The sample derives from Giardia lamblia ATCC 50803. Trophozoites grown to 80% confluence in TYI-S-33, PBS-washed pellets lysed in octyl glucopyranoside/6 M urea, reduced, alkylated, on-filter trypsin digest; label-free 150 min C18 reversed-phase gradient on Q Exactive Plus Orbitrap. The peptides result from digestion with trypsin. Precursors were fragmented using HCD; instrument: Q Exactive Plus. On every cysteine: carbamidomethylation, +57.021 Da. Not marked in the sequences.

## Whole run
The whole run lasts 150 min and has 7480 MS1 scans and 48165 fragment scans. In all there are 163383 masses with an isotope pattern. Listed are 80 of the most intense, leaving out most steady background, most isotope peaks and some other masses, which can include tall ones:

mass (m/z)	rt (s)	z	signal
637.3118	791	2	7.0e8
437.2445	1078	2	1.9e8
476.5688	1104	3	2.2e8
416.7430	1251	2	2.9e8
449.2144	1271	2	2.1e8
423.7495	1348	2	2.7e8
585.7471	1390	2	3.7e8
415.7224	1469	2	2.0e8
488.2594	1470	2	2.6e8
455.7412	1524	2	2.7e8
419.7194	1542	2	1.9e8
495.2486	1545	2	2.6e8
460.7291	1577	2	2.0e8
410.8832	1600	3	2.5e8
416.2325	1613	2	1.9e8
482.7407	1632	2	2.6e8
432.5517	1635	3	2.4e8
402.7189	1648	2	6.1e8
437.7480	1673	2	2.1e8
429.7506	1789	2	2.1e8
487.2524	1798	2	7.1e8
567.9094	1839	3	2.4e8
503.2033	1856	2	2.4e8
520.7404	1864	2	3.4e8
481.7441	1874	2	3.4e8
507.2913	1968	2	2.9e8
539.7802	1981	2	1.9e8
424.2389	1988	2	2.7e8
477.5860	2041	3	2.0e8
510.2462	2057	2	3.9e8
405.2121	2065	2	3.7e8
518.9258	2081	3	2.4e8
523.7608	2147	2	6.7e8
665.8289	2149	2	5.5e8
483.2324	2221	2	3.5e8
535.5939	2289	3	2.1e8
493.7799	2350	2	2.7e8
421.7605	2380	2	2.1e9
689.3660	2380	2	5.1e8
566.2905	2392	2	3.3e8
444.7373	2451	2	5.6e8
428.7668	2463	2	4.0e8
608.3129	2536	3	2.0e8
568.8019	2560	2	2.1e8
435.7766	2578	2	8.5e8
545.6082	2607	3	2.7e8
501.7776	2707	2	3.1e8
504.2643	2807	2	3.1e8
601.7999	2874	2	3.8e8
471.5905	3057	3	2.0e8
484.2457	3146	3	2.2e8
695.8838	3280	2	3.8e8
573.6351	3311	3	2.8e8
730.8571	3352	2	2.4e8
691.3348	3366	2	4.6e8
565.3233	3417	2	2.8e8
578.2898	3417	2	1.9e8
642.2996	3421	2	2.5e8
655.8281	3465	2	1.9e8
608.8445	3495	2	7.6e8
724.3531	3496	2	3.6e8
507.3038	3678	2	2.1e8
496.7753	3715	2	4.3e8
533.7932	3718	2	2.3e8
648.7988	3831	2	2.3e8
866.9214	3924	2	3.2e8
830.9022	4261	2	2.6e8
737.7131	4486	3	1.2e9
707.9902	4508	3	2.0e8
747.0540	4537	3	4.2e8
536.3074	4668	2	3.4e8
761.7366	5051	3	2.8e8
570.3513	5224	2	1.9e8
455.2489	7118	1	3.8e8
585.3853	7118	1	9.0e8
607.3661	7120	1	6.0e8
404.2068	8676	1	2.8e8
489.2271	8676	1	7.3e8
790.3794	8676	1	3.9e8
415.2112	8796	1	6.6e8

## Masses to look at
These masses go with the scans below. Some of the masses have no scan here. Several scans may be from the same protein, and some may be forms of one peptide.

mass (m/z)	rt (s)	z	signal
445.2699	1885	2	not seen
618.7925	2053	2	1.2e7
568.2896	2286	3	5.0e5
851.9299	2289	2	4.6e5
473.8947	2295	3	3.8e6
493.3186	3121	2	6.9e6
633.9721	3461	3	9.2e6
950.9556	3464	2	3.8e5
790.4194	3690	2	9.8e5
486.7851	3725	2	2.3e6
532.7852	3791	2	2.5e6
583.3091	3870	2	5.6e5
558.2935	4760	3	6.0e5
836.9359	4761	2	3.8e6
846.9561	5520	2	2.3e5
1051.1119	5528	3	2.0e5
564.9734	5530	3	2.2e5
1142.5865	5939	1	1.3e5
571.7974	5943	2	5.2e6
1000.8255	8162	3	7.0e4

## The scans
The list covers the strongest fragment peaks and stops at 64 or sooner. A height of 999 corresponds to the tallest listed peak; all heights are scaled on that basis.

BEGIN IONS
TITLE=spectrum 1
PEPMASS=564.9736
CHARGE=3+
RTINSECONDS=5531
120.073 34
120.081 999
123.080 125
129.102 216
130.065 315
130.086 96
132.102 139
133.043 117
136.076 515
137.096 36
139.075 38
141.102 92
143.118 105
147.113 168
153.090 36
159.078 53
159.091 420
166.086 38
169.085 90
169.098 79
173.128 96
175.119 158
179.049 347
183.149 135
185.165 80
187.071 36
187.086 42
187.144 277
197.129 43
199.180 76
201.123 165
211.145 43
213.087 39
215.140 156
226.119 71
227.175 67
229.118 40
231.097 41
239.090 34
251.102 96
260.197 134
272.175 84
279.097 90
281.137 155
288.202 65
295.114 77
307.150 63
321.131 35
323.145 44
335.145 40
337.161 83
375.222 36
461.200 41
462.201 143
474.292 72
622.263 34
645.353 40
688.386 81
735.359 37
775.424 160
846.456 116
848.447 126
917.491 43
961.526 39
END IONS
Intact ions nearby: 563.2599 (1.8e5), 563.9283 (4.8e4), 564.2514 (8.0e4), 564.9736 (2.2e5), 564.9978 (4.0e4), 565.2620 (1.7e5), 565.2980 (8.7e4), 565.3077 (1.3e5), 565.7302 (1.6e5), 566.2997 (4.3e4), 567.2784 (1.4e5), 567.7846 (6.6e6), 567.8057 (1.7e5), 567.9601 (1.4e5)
Rank 1: LTELATFAASDVVDLK
Conf.: 0.99
Could also be: none
Annotated peaks: imm F = 120.081, a2 = 187.144, y1-18 = 129.102, y1 = 147.113, y7 = 775.424, b2 = 215.140, y2 = 260.197, y8 = 846.456, y1-17 = 130.086, y6 = 688.386, y4 = 474.292, y9 = 917.491, b2-18 = 197.129, y3 = 375.222

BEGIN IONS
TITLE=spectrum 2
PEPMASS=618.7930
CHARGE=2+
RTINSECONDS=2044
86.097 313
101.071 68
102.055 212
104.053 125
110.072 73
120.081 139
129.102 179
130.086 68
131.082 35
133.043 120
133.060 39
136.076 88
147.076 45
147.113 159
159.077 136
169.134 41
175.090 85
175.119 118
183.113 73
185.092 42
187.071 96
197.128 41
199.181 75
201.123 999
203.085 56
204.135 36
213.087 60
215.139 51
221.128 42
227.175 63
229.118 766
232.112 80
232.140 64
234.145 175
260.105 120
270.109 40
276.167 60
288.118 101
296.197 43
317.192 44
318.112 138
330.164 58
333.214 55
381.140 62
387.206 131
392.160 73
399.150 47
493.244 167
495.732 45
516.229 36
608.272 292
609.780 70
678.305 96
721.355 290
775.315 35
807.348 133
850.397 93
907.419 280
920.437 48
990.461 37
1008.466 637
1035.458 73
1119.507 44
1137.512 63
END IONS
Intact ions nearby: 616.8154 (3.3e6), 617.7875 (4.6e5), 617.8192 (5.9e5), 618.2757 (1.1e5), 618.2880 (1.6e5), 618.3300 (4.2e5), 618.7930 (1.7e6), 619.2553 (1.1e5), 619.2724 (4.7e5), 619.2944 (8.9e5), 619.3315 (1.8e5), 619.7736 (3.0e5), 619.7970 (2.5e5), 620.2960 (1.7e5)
Rank 1: VETGEIDCVSK
Conf.: 0.99
Could also be: none
Annotated peaks: a2 = 201.123, b2 = 229.118, y9 = 1008.466, imm L/I = 86.097, y5 = 608.272, y6 = 721.355, y8 = 907.419, imm E = 102.055, y1-18 = 129.102, y2 = 234.145, y4 = 493.244, y1 = 147.113, int TG = 159.077, int CV = 260.105, imm C(cam) = 133.043, int ETG = 288.118, int GE = 187.071, y7 = 850.397, int CV-28 = 232.112, y1-17 = 130.086, y10 = 1137.512, b3 = 330.164, y3 = 333.214, y9-18^2 = 495.732, y10-18 = 1119.507, int ETG-18 = 270.109, y9-18 = 990.461, b5 = 516.229, int TG-28 = 131.082

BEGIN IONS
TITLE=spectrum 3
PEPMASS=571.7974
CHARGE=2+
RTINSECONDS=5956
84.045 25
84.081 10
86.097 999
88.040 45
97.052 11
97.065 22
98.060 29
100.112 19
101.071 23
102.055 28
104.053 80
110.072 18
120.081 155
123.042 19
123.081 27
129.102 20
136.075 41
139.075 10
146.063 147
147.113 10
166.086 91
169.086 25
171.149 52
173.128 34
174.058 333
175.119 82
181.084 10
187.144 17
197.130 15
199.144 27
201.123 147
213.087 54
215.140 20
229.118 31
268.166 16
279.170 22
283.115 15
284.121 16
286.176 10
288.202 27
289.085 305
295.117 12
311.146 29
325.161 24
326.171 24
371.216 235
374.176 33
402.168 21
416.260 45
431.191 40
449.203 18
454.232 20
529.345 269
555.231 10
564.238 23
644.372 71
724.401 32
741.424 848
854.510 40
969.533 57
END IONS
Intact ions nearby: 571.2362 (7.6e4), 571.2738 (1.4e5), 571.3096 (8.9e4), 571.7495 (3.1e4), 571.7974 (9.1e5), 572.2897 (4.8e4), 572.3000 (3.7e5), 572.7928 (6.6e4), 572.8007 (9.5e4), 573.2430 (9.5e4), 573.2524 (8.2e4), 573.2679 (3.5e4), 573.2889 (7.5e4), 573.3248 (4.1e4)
Rank 1: [Acetyl]-MDLPDIQLR
Conf.: 0.99
Could also be: none
Annotated peaks: imm L/I = 86.097, y6 = 741.424, b1 = 174.058, b2 = 289.085, y4 = 529.345, y6^2 = 371.216, a1 = 146.063, int DL-28 = 201.123, y1 = 175.119, imm M = 104.053, y5 = 644.372, y8 = 969.533, int PD = 213.087, y3 = 416.260, imm D = 88.040, y7 = 854.510, a3 = 374.176, y6-17 = 724.401, int DL = 229.118, y2 = 288.202, imm Q-17 = 84.045, int DLP = 326.171, imm Q = 101.071, b3 = 402.168, int PDIQ = 454.232

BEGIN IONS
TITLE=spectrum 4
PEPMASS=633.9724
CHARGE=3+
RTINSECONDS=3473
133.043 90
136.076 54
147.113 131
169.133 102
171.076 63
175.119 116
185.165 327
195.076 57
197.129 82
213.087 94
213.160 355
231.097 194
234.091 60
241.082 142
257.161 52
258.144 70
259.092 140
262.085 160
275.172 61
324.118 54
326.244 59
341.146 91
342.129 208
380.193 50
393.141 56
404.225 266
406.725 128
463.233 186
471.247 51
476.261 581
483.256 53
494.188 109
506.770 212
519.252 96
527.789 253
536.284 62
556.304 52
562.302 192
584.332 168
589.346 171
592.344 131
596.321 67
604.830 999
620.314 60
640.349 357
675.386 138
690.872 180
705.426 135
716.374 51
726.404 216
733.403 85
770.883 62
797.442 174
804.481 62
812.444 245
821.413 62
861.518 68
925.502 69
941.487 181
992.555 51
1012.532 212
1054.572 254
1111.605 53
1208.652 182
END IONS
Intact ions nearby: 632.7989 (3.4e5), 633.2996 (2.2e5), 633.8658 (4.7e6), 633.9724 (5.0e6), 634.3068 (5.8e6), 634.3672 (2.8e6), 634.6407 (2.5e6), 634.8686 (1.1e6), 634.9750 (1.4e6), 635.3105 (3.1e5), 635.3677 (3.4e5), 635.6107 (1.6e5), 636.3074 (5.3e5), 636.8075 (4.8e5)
Rank 1: EETCTAPVSQAHLPGFR
Conf.: 0.99
Could also be: none
Annotated peaks: y11^2 = 604.830, y4 = 476.261, y12^2 = 640.349, y6 = 726.404, y9^2 = 506.770, y9 = 1012.532, b3-18 = 342.129, a2 = 231.097, y11 = 1208.652, y13^2 = 690.872, y7 = 797.442, y5 = 589.346, int TC = 262.085, b2-18 = 241.082, b2 = 259.092, y1 = 175.119, int PV-28 = 169.133, imm C(cam) = 133.043, int PV = 197.129, y8 = 925.502, y11-17^2 = 596.321, y15^2 = 821.413, y14^2 = 770.883, int TC-28 = 234.091, int PVSQAH = 620.314, y10 = 1111.605, int PVSQA = 483.256, y10^2 = 556.304

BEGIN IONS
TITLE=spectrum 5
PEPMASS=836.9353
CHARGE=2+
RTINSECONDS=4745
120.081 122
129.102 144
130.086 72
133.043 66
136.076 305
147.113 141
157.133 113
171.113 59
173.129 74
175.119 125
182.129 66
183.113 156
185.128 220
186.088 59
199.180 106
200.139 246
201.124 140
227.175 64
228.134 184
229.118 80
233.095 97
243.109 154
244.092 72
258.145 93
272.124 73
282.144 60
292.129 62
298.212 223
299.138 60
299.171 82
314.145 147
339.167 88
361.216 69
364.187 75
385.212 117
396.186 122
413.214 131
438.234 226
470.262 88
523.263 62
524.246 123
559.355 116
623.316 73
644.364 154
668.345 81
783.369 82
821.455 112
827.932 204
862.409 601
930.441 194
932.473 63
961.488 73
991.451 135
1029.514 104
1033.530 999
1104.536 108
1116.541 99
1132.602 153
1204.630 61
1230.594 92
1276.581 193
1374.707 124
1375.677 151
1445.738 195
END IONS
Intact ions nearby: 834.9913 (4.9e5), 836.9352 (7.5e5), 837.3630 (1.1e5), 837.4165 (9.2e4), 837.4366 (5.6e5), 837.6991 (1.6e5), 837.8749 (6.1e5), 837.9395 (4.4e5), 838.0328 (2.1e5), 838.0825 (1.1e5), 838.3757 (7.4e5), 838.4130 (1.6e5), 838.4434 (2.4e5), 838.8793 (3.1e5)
Rank 1: QVAGGQVPDFDVLATR
Conf.: 0.99
Could also be: none
Annotated peaks: y9 = 1033.530, a2 = 200.139, prec-18^2 = 827.932, y14 = 1445.738, b2 = 228.134, int GGQ = 243.109, y10 = 1132.602, int AGGQ = 314.145, b5 = 413.214, y1 = 175.119, y13 = 1374.707, b6-17 = 524.246, b5-17 = 396.186, imm F = 120.081, y5 = 559.355, y7 = 821.455, b4-17 = 339.167, b3 = 299.171, b7-17 = 623.316, b6-18 = 523.263, b3-17 = 282.144, int AGG = 186.088

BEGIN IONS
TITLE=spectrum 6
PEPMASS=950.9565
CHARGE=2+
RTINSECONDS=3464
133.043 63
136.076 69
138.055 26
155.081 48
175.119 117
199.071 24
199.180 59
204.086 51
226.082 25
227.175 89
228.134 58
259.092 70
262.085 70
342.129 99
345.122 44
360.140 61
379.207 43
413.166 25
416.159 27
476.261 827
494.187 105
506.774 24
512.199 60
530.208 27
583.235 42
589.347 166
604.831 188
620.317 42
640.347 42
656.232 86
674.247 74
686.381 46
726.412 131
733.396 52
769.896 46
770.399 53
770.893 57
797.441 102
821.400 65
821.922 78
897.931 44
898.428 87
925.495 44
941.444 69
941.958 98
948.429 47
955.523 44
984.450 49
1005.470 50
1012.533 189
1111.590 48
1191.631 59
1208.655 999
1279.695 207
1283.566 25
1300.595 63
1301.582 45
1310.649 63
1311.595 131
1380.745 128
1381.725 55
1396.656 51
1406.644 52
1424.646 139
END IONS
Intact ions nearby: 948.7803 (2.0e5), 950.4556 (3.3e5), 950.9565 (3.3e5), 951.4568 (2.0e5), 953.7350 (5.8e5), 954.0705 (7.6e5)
Rank 1: EETCTAPVSQAHLPGFR isolated at M+1
Conf.: 0.99
Could also be: none
Annotated peaks: y11 = 1208.655, y4 = 476.261, y12 = 1279.695, y9 = 1012.533, y11^2 = 604.831, y5 = 589.347, b13 = 1424.646, y6 = 726.412, y13 = 1380.745, y1 = 175.119, y7 = 797.441, b3-18 = 342.129, prec-17^2 = 941.958, b6-18 = 674.247, int TC = 262.085, b2 = 259.092, prec-18^2 = 941.444, y15^2 = 821.400, imm C(cam) = 133.043, b3 = 360.140, y11-17 = 1191.631, y14^2 = 770.893, b13-18 = 1406.644, a13 = 1396.656, int PG = 155.081, y10 = 1111.590, y8 = 925.495, y3 = 379.207, y12^2 = 640.347, int PVSQAH = 620.317, y9^2 = 506.774

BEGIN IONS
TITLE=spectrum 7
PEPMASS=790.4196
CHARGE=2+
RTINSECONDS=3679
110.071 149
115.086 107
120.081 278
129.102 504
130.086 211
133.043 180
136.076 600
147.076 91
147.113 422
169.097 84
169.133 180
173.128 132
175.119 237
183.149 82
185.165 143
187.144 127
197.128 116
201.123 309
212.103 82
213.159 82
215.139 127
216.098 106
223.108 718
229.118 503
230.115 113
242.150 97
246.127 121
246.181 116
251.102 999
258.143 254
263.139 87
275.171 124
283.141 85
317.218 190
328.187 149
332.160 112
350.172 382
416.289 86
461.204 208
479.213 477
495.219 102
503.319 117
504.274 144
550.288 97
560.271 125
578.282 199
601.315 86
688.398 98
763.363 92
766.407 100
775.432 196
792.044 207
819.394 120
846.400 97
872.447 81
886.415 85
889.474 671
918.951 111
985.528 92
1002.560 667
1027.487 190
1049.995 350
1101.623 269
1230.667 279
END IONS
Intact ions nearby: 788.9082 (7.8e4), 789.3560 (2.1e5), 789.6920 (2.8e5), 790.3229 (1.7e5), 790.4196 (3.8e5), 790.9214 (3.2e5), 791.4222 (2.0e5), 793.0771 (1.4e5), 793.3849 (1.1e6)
Rank 1: SYVEVINSNASVAVK
Conf.: 0.99
Could also be: none
Annotated peaks: b2 = 251.102, a2 = 223.108, y9 = 889.474, y10 = 1002.560, imm Y = 136.076, y1-18 = 129.102, int VE = 229.118, b4 = 479.213, y1 = 147.113, b3 = 350.172, int VE-28 = 201.123, y12 = 1230.667, y11 = 1101.623, int ASV = 258.143, y1-17 = 130.086, b4-18 = 461.204, b5 = 578.282, y8 = 775.432, y3 = 317.218, int VEV = 328.187, int VI-28 = 185.165, b5-18 = 560.271, y5 = 503.319, y2 = 246.181, b3-18 = 332.160, y7 = 688.398, a5 = 550.288, y10-17 = 985.528, int YV = 263.139, y4 = 416.289, int VI = 213.159, y9-17 = 872.447

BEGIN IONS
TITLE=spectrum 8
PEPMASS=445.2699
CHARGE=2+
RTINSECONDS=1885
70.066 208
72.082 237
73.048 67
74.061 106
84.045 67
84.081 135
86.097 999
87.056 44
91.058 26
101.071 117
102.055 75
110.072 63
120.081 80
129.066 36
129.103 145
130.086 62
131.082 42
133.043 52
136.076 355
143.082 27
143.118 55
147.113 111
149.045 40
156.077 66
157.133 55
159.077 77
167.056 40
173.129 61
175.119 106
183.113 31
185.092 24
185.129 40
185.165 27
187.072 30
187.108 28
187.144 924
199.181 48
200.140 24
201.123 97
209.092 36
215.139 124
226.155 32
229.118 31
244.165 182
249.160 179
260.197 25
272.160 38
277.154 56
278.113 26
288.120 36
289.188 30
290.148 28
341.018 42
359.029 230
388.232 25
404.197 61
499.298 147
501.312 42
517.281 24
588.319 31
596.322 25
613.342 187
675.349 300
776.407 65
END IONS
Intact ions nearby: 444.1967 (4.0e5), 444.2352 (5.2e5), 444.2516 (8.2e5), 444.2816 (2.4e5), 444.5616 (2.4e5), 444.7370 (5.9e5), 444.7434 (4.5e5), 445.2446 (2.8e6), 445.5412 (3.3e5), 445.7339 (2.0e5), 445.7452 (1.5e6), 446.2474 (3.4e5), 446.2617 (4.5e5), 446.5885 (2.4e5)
Rank 1: none found

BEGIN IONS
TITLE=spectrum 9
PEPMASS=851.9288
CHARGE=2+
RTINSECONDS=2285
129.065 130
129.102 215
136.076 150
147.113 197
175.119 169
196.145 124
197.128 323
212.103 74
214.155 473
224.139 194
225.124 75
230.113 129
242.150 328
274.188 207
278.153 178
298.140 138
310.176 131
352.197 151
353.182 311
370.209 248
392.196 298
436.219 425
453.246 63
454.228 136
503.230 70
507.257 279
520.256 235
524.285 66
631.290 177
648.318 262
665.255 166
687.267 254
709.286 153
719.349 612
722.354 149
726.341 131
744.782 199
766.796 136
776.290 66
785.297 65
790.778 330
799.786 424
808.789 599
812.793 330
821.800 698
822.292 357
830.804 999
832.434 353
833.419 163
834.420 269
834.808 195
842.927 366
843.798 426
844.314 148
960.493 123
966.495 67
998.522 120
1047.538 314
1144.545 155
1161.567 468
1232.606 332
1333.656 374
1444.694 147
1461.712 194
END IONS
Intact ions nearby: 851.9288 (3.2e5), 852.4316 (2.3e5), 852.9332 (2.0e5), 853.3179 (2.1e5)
Rank 1: QLQTANSQLAQQNMK
Conf.: 0.99
Could also be: none
Annotated peaks: y6 = 719.349, a2 = 214.155, y10 = 1161.567, y12 = 1333.656, prec-18^2 = 842.927, y7 = 832.434, y11 = 1232.606, b2 = 242.150, b3-17 = 353.182, y3 = 392.196, y5 = 648.318, b3 = 370.209, y4 = 520.256, y1-18 = 129.102, y1 = 147.113, y13 = 1461.712, b2-18 = 224.139, y2 = 278.153, y5-17 = 631.290, y10-17 = 1144.545, b3-18 = 352.197, y13-18^2 = 722.354, y13-17 = 1444.694, b4-17 = 454.228, b7-17 = 726.341, int QT = 230.113, y8 = 960.493, b2-17 = 225.124, int QT-18 = 212.103, y4-17 = 503.230, b9-18 = 966.495, b5-18 = 524.285, b4-18 = 453.246

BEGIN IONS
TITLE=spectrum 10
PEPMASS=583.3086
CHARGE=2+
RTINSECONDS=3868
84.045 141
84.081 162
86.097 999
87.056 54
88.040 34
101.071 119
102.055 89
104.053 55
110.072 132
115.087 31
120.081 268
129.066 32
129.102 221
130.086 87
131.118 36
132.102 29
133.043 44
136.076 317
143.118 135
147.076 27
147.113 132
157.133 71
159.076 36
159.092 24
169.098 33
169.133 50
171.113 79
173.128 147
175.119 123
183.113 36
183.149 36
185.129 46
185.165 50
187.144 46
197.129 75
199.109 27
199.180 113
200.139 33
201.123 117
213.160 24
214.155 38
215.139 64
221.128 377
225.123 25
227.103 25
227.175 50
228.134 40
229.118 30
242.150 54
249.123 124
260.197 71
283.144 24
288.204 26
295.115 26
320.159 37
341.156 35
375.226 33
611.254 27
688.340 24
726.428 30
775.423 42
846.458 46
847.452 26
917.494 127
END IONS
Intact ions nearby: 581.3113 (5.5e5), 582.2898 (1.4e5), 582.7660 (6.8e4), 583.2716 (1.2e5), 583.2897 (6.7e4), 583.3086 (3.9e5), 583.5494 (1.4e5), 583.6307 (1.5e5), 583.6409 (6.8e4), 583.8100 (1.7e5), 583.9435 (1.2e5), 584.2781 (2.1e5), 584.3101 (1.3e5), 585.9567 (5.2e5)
Relative to scan 1, this peptide measures about 527.30 Da lighter. Shared peaks include that scan's y1, y2, y3, y7, y8 and y9.
Rank 1: TFAASDVVDLK
Conf.: 0.99
Could also be: none
Annotated peaks: imm L/I = 86.097, a2 = 221.128, imm F = 120.081, y1-18 = 129.102, imm K-17 = 84.081, y1 = 147.113, y9 = 917.494, b2 = 249.123, int DL-28 = 201.123, y1-17 = 130.086, y2 = 260.197, y8 = 846.458, y7 = 775.423, b3 = 320.159, int AS = 159.076, imm D = 88.040, y3 = 375.226, int DL = 229.118

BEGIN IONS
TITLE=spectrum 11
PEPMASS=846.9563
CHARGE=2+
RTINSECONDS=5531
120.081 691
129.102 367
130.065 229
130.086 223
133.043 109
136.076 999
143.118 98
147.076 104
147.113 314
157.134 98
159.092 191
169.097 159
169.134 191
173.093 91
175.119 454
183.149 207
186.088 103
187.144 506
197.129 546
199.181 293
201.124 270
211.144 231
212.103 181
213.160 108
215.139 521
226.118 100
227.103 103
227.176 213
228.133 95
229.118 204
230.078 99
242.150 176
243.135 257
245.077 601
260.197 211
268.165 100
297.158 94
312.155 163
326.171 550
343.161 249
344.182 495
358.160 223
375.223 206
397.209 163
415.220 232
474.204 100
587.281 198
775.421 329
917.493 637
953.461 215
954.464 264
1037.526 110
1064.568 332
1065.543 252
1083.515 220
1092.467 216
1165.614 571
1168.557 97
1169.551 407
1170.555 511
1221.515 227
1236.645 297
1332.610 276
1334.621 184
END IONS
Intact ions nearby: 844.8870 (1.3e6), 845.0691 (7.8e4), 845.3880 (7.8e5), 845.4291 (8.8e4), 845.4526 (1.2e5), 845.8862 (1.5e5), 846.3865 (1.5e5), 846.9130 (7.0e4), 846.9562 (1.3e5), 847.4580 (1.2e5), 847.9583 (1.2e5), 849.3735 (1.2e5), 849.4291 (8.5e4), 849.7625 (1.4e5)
The same neutral mass as scan 1, in a different charge state and at about the same time. Recurring here: scan 1's b2, y1, y2, y3, y7 and y9.
Rank 1: LTELATFAASDVVDLK
Conf.: 0.99
Could also be: none
Annotated peaks: imm F = 120.081, y9 = 917.493, y11 = 1165.614, b3-18 = 326.171, b2-18 = 197.129, b2 = 215.139, a2 = 187.144, b3 = 344.182, y1-18 = 129.102, y10 = 1064.568, y7 = 775.421, y1 = 147.113, y12 = 1236.645, y8-17^2 = 415.220, y1-17 = 130.086, y2 = 260.197, y3 = 375.223

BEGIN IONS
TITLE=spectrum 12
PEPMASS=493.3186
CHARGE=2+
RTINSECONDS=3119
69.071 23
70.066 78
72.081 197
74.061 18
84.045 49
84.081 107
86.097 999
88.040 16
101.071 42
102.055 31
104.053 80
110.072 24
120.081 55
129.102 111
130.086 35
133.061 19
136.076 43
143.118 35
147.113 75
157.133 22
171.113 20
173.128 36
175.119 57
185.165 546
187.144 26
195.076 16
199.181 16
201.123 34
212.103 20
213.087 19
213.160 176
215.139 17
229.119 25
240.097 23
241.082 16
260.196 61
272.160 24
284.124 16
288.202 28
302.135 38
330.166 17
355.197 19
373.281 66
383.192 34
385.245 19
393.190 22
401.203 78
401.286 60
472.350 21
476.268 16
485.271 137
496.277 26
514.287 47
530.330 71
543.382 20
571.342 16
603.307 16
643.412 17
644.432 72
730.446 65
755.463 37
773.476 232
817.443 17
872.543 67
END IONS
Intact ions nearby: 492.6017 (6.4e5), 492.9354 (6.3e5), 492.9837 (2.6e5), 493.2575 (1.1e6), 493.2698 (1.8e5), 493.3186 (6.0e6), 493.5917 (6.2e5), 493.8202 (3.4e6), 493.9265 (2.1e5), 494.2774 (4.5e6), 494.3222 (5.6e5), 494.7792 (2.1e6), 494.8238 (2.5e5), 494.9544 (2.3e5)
Rank 1: IVETAVILK
Conf.: 0.99
Could also be: none
Annotated peaks: imm L/I = 86.097, a2 = 185.165, y7 = 773.476, imm V = 72.081, b2 = 213.160, y1-18 = 129.102, imm K-17 = 84.081, int VETA = 401.203, y1 = 147.113, y6 = 644.432, y8 = 872.543, y3 = 373.281, y2 = 260.196, imm E-18 = 84.045, b5 = 514.287, int ETA = 302.135, y7-18 = 755.463, int AV-28 = 143.118, y1-17 = 130.086, int VE-28 = 201.123, imm E = 102.055, b5-18 = 496.277, int VE = 229.119, int TAV = 272.160, y4 = 472.350, y5 = 543.382, int AV = 171.113, int TAVI = 385.245, imm T = 74.061, int VET = 330.166, int ETA-18 = 284.124

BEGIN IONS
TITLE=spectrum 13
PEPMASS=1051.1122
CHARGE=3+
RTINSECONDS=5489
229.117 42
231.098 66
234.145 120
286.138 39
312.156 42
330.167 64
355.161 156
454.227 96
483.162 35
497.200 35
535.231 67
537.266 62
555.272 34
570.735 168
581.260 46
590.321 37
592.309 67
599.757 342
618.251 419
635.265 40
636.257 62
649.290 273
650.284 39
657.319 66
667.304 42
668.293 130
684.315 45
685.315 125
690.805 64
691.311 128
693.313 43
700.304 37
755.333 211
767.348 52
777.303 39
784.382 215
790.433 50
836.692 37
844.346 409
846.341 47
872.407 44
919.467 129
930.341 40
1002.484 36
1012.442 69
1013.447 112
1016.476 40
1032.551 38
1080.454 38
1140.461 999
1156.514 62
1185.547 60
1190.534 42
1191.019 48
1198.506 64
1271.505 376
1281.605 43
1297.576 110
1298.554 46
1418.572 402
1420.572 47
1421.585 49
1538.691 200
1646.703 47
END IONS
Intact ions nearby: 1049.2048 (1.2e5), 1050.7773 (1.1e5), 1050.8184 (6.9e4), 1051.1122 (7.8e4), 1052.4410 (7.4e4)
Rank 1: none found

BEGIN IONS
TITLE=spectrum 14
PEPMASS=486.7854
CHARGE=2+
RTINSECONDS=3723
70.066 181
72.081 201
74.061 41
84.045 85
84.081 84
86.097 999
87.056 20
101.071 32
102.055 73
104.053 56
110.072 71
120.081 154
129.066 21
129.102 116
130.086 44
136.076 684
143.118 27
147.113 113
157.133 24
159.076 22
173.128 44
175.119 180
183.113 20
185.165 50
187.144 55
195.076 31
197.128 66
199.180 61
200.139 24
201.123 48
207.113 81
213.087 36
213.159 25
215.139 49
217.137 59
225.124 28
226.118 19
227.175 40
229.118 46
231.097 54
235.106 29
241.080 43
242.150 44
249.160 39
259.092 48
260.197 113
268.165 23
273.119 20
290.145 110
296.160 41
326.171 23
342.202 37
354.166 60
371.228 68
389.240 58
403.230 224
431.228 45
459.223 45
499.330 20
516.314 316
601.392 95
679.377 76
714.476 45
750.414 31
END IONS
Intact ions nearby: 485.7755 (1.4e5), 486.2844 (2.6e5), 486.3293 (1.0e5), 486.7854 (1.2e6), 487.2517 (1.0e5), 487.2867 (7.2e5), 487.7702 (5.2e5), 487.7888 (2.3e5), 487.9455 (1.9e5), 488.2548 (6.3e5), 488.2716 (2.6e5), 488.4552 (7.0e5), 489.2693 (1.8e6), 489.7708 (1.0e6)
Rank 1: EELLVEIK
Conf.: 0.99
Could also be: none
Annotated peaks: imm L/I = 86.097, imm V = 72.081, y1-18 = 129.102, y1 = 147.113, y2 = 260.197, y5 = 601.392, imm E-18 = 84.045, imm K-17 = 84.081, a1 = 102.055, y3-18 = 371.228, b3-18 = 354.166, y3 = 389.240, a2 = 231.097, b2 = 259.092, y6 = 714.476, y1-17 = 130.086, b2-18 = 241.080, int LVE = 342.202

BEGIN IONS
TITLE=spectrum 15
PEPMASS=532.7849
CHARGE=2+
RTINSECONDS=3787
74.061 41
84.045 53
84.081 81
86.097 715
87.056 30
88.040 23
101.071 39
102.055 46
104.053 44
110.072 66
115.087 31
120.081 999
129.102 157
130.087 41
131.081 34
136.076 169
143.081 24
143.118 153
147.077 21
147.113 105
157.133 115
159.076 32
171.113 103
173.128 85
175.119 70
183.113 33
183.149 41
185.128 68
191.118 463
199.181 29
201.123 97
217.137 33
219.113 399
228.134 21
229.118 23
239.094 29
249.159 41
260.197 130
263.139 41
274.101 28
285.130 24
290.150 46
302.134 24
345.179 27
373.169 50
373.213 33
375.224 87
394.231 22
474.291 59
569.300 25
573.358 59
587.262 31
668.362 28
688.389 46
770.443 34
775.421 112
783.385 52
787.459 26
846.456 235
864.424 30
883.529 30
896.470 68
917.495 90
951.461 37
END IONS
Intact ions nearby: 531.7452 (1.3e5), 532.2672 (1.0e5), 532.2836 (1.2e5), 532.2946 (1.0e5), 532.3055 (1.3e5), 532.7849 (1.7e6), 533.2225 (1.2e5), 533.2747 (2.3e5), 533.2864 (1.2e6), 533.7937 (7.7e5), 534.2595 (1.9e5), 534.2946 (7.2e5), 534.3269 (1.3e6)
Relative to scan 10, this peptide measures about 101.05 Da lighter. Recurring here: that scan's y1, y2, y3, y7, y8 and y9. Shifted by that mass: that scan's b3 to 219.113 (b2 here).
Rank 1: FAASDVVDLK
Conf.: 0.99
Could also be: none
Annotated peaks: imm F = 120.081, imm L/I = 86.097, a2 = 191.118, b2 = 219.113, y8 = 846.456, y1-18 = 129.102, y2 = 260.197, y7 = 775.421, y1 = 147.113, int DL-28 = 201.123, y9 = 917.495, y3 = 375.224, imm K-17 = 84.081, y5 = 573.358, y4 = 474.291, int ASDV = 373.169, b3 = 290.150, y6 = 688.389, y1-17 = 130.087, int AS-28 = 131.081, int AS = 159.076, int AA-28 = 115.087, int ASD = 274.101, int SDV = 302.134, int AA = 143.081, imm D = 88.040, int DL = 229.118

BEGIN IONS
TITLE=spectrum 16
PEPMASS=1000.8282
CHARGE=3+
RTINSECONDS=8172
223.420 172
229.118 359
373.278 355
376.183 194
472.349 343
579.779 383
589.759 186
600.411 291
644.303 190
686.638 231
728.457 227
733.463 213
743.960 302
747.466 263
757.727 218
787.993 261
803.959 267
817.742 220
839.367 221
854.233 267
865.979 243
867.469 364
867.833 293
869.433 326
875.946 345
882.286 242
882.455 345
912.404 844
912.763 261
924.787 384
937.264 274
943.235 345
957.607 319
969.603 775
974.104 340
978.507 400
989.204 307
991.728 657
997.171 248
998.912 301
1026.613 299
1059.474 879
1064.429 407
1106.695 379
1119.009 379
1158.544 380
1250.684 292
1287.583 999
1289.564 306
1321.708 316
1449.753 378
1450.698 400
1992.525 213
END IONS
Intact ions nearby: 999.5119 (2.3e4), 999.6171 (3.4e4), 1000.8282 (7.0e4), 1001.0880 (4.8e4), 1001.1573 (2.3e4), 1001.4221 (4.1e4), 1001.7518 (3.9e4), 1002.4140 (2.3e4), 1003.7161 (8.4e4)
Rank 1: HLMMVDNAFVEYVEADYEELGAVLLK isolated at M+2
Conf.: 0.90
Could also be: none
Annotated peaks: b11 = 1287.583, b9 = 1059.474, b8 = 912.404, b10^2 = 579.779, b10 = 1158.544, y13 = 1449.753, y3 = 373.278, y4 = 472.349, y6 = 600.411, b11^2 = 644.303

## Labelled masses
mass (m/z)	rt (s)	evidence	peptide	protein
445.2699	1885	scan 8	unknown	-
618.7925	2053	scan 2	VETGEIDCVSK	Rab2b (A8B742)
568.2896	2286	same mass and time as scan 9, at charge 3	QLQTANSQLAQQNMK	Uncharacterized protein (A8B663)
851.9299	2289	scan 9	QLQTANSQLAQQNMK	Uncharacterized protein (A8B663)
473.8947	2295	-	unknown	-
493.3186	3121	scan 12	IVETAVILK	Uncharacterized protein (A8BPD9)
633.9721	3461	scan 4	EETCTAPVSQAHLPGFR	Uncharacterized protein (A8BPD9)
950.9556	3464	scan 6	EETCTAPVSQAHLPGFR isolated at M+1	Uncharacterized protein (A8BPD9)
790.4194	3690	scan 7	SYVEVINSNASVAVK	Uncharacterized protein (A8BPD9)
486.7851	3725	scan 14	EELLVEIK	Uncharacterized protein (A8B663)
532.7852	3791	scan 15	FAASDVVDLK	Uncharacterized protein (A8BPD9)
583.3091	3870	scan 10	TFAASDVVDLK	Uncharacterized protein (A8BPD9)
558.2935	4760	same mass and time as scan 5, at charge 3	QVAGGQVPDFDVLATR	Uncharacterized protein (A8BPD9)
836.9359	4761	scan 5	QVAGGQVPDFDVLATR	Uncharacterized protein (A8BPD9)
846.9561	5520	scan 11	LTELATFAASDVVDLK	Uncharacterized protein (A8BPD9)
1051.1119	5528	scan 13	unknown	-
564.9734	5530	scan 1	LTELATFAASDVVDLK	Uncharacterized protein (A8BPD9)
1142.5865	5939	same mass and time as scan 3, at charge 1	[Acetyl]-MDLPDIQLR	Uncharacterized protein (A8BPD9)
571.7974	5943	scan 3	[Acetyl]-MDLPDIQLR	Uncharacterized protein (A8BPD9)
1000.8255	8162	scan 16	HLMMVDNAFVEYVEADYEELGAVLLK isolated at M+2	Uncharacterized protein (A8BPD9)

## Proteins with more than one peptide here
- Scans 1, 3, 4, 5, 6, 7, 10, 11, 12, 15 and 16: 9 peptides of Uncharacterized protein (GL50803_0010882, A8BPD9). These scans cover residues 1-9, 54-100, 162-204 and 286-294 of its 301 residues.
- Scans 9 and 14: 2 peptides of Uncharacterized protein (GL50803_0028526, A8B663). These scans cover residues 9-31 of its 106 residues.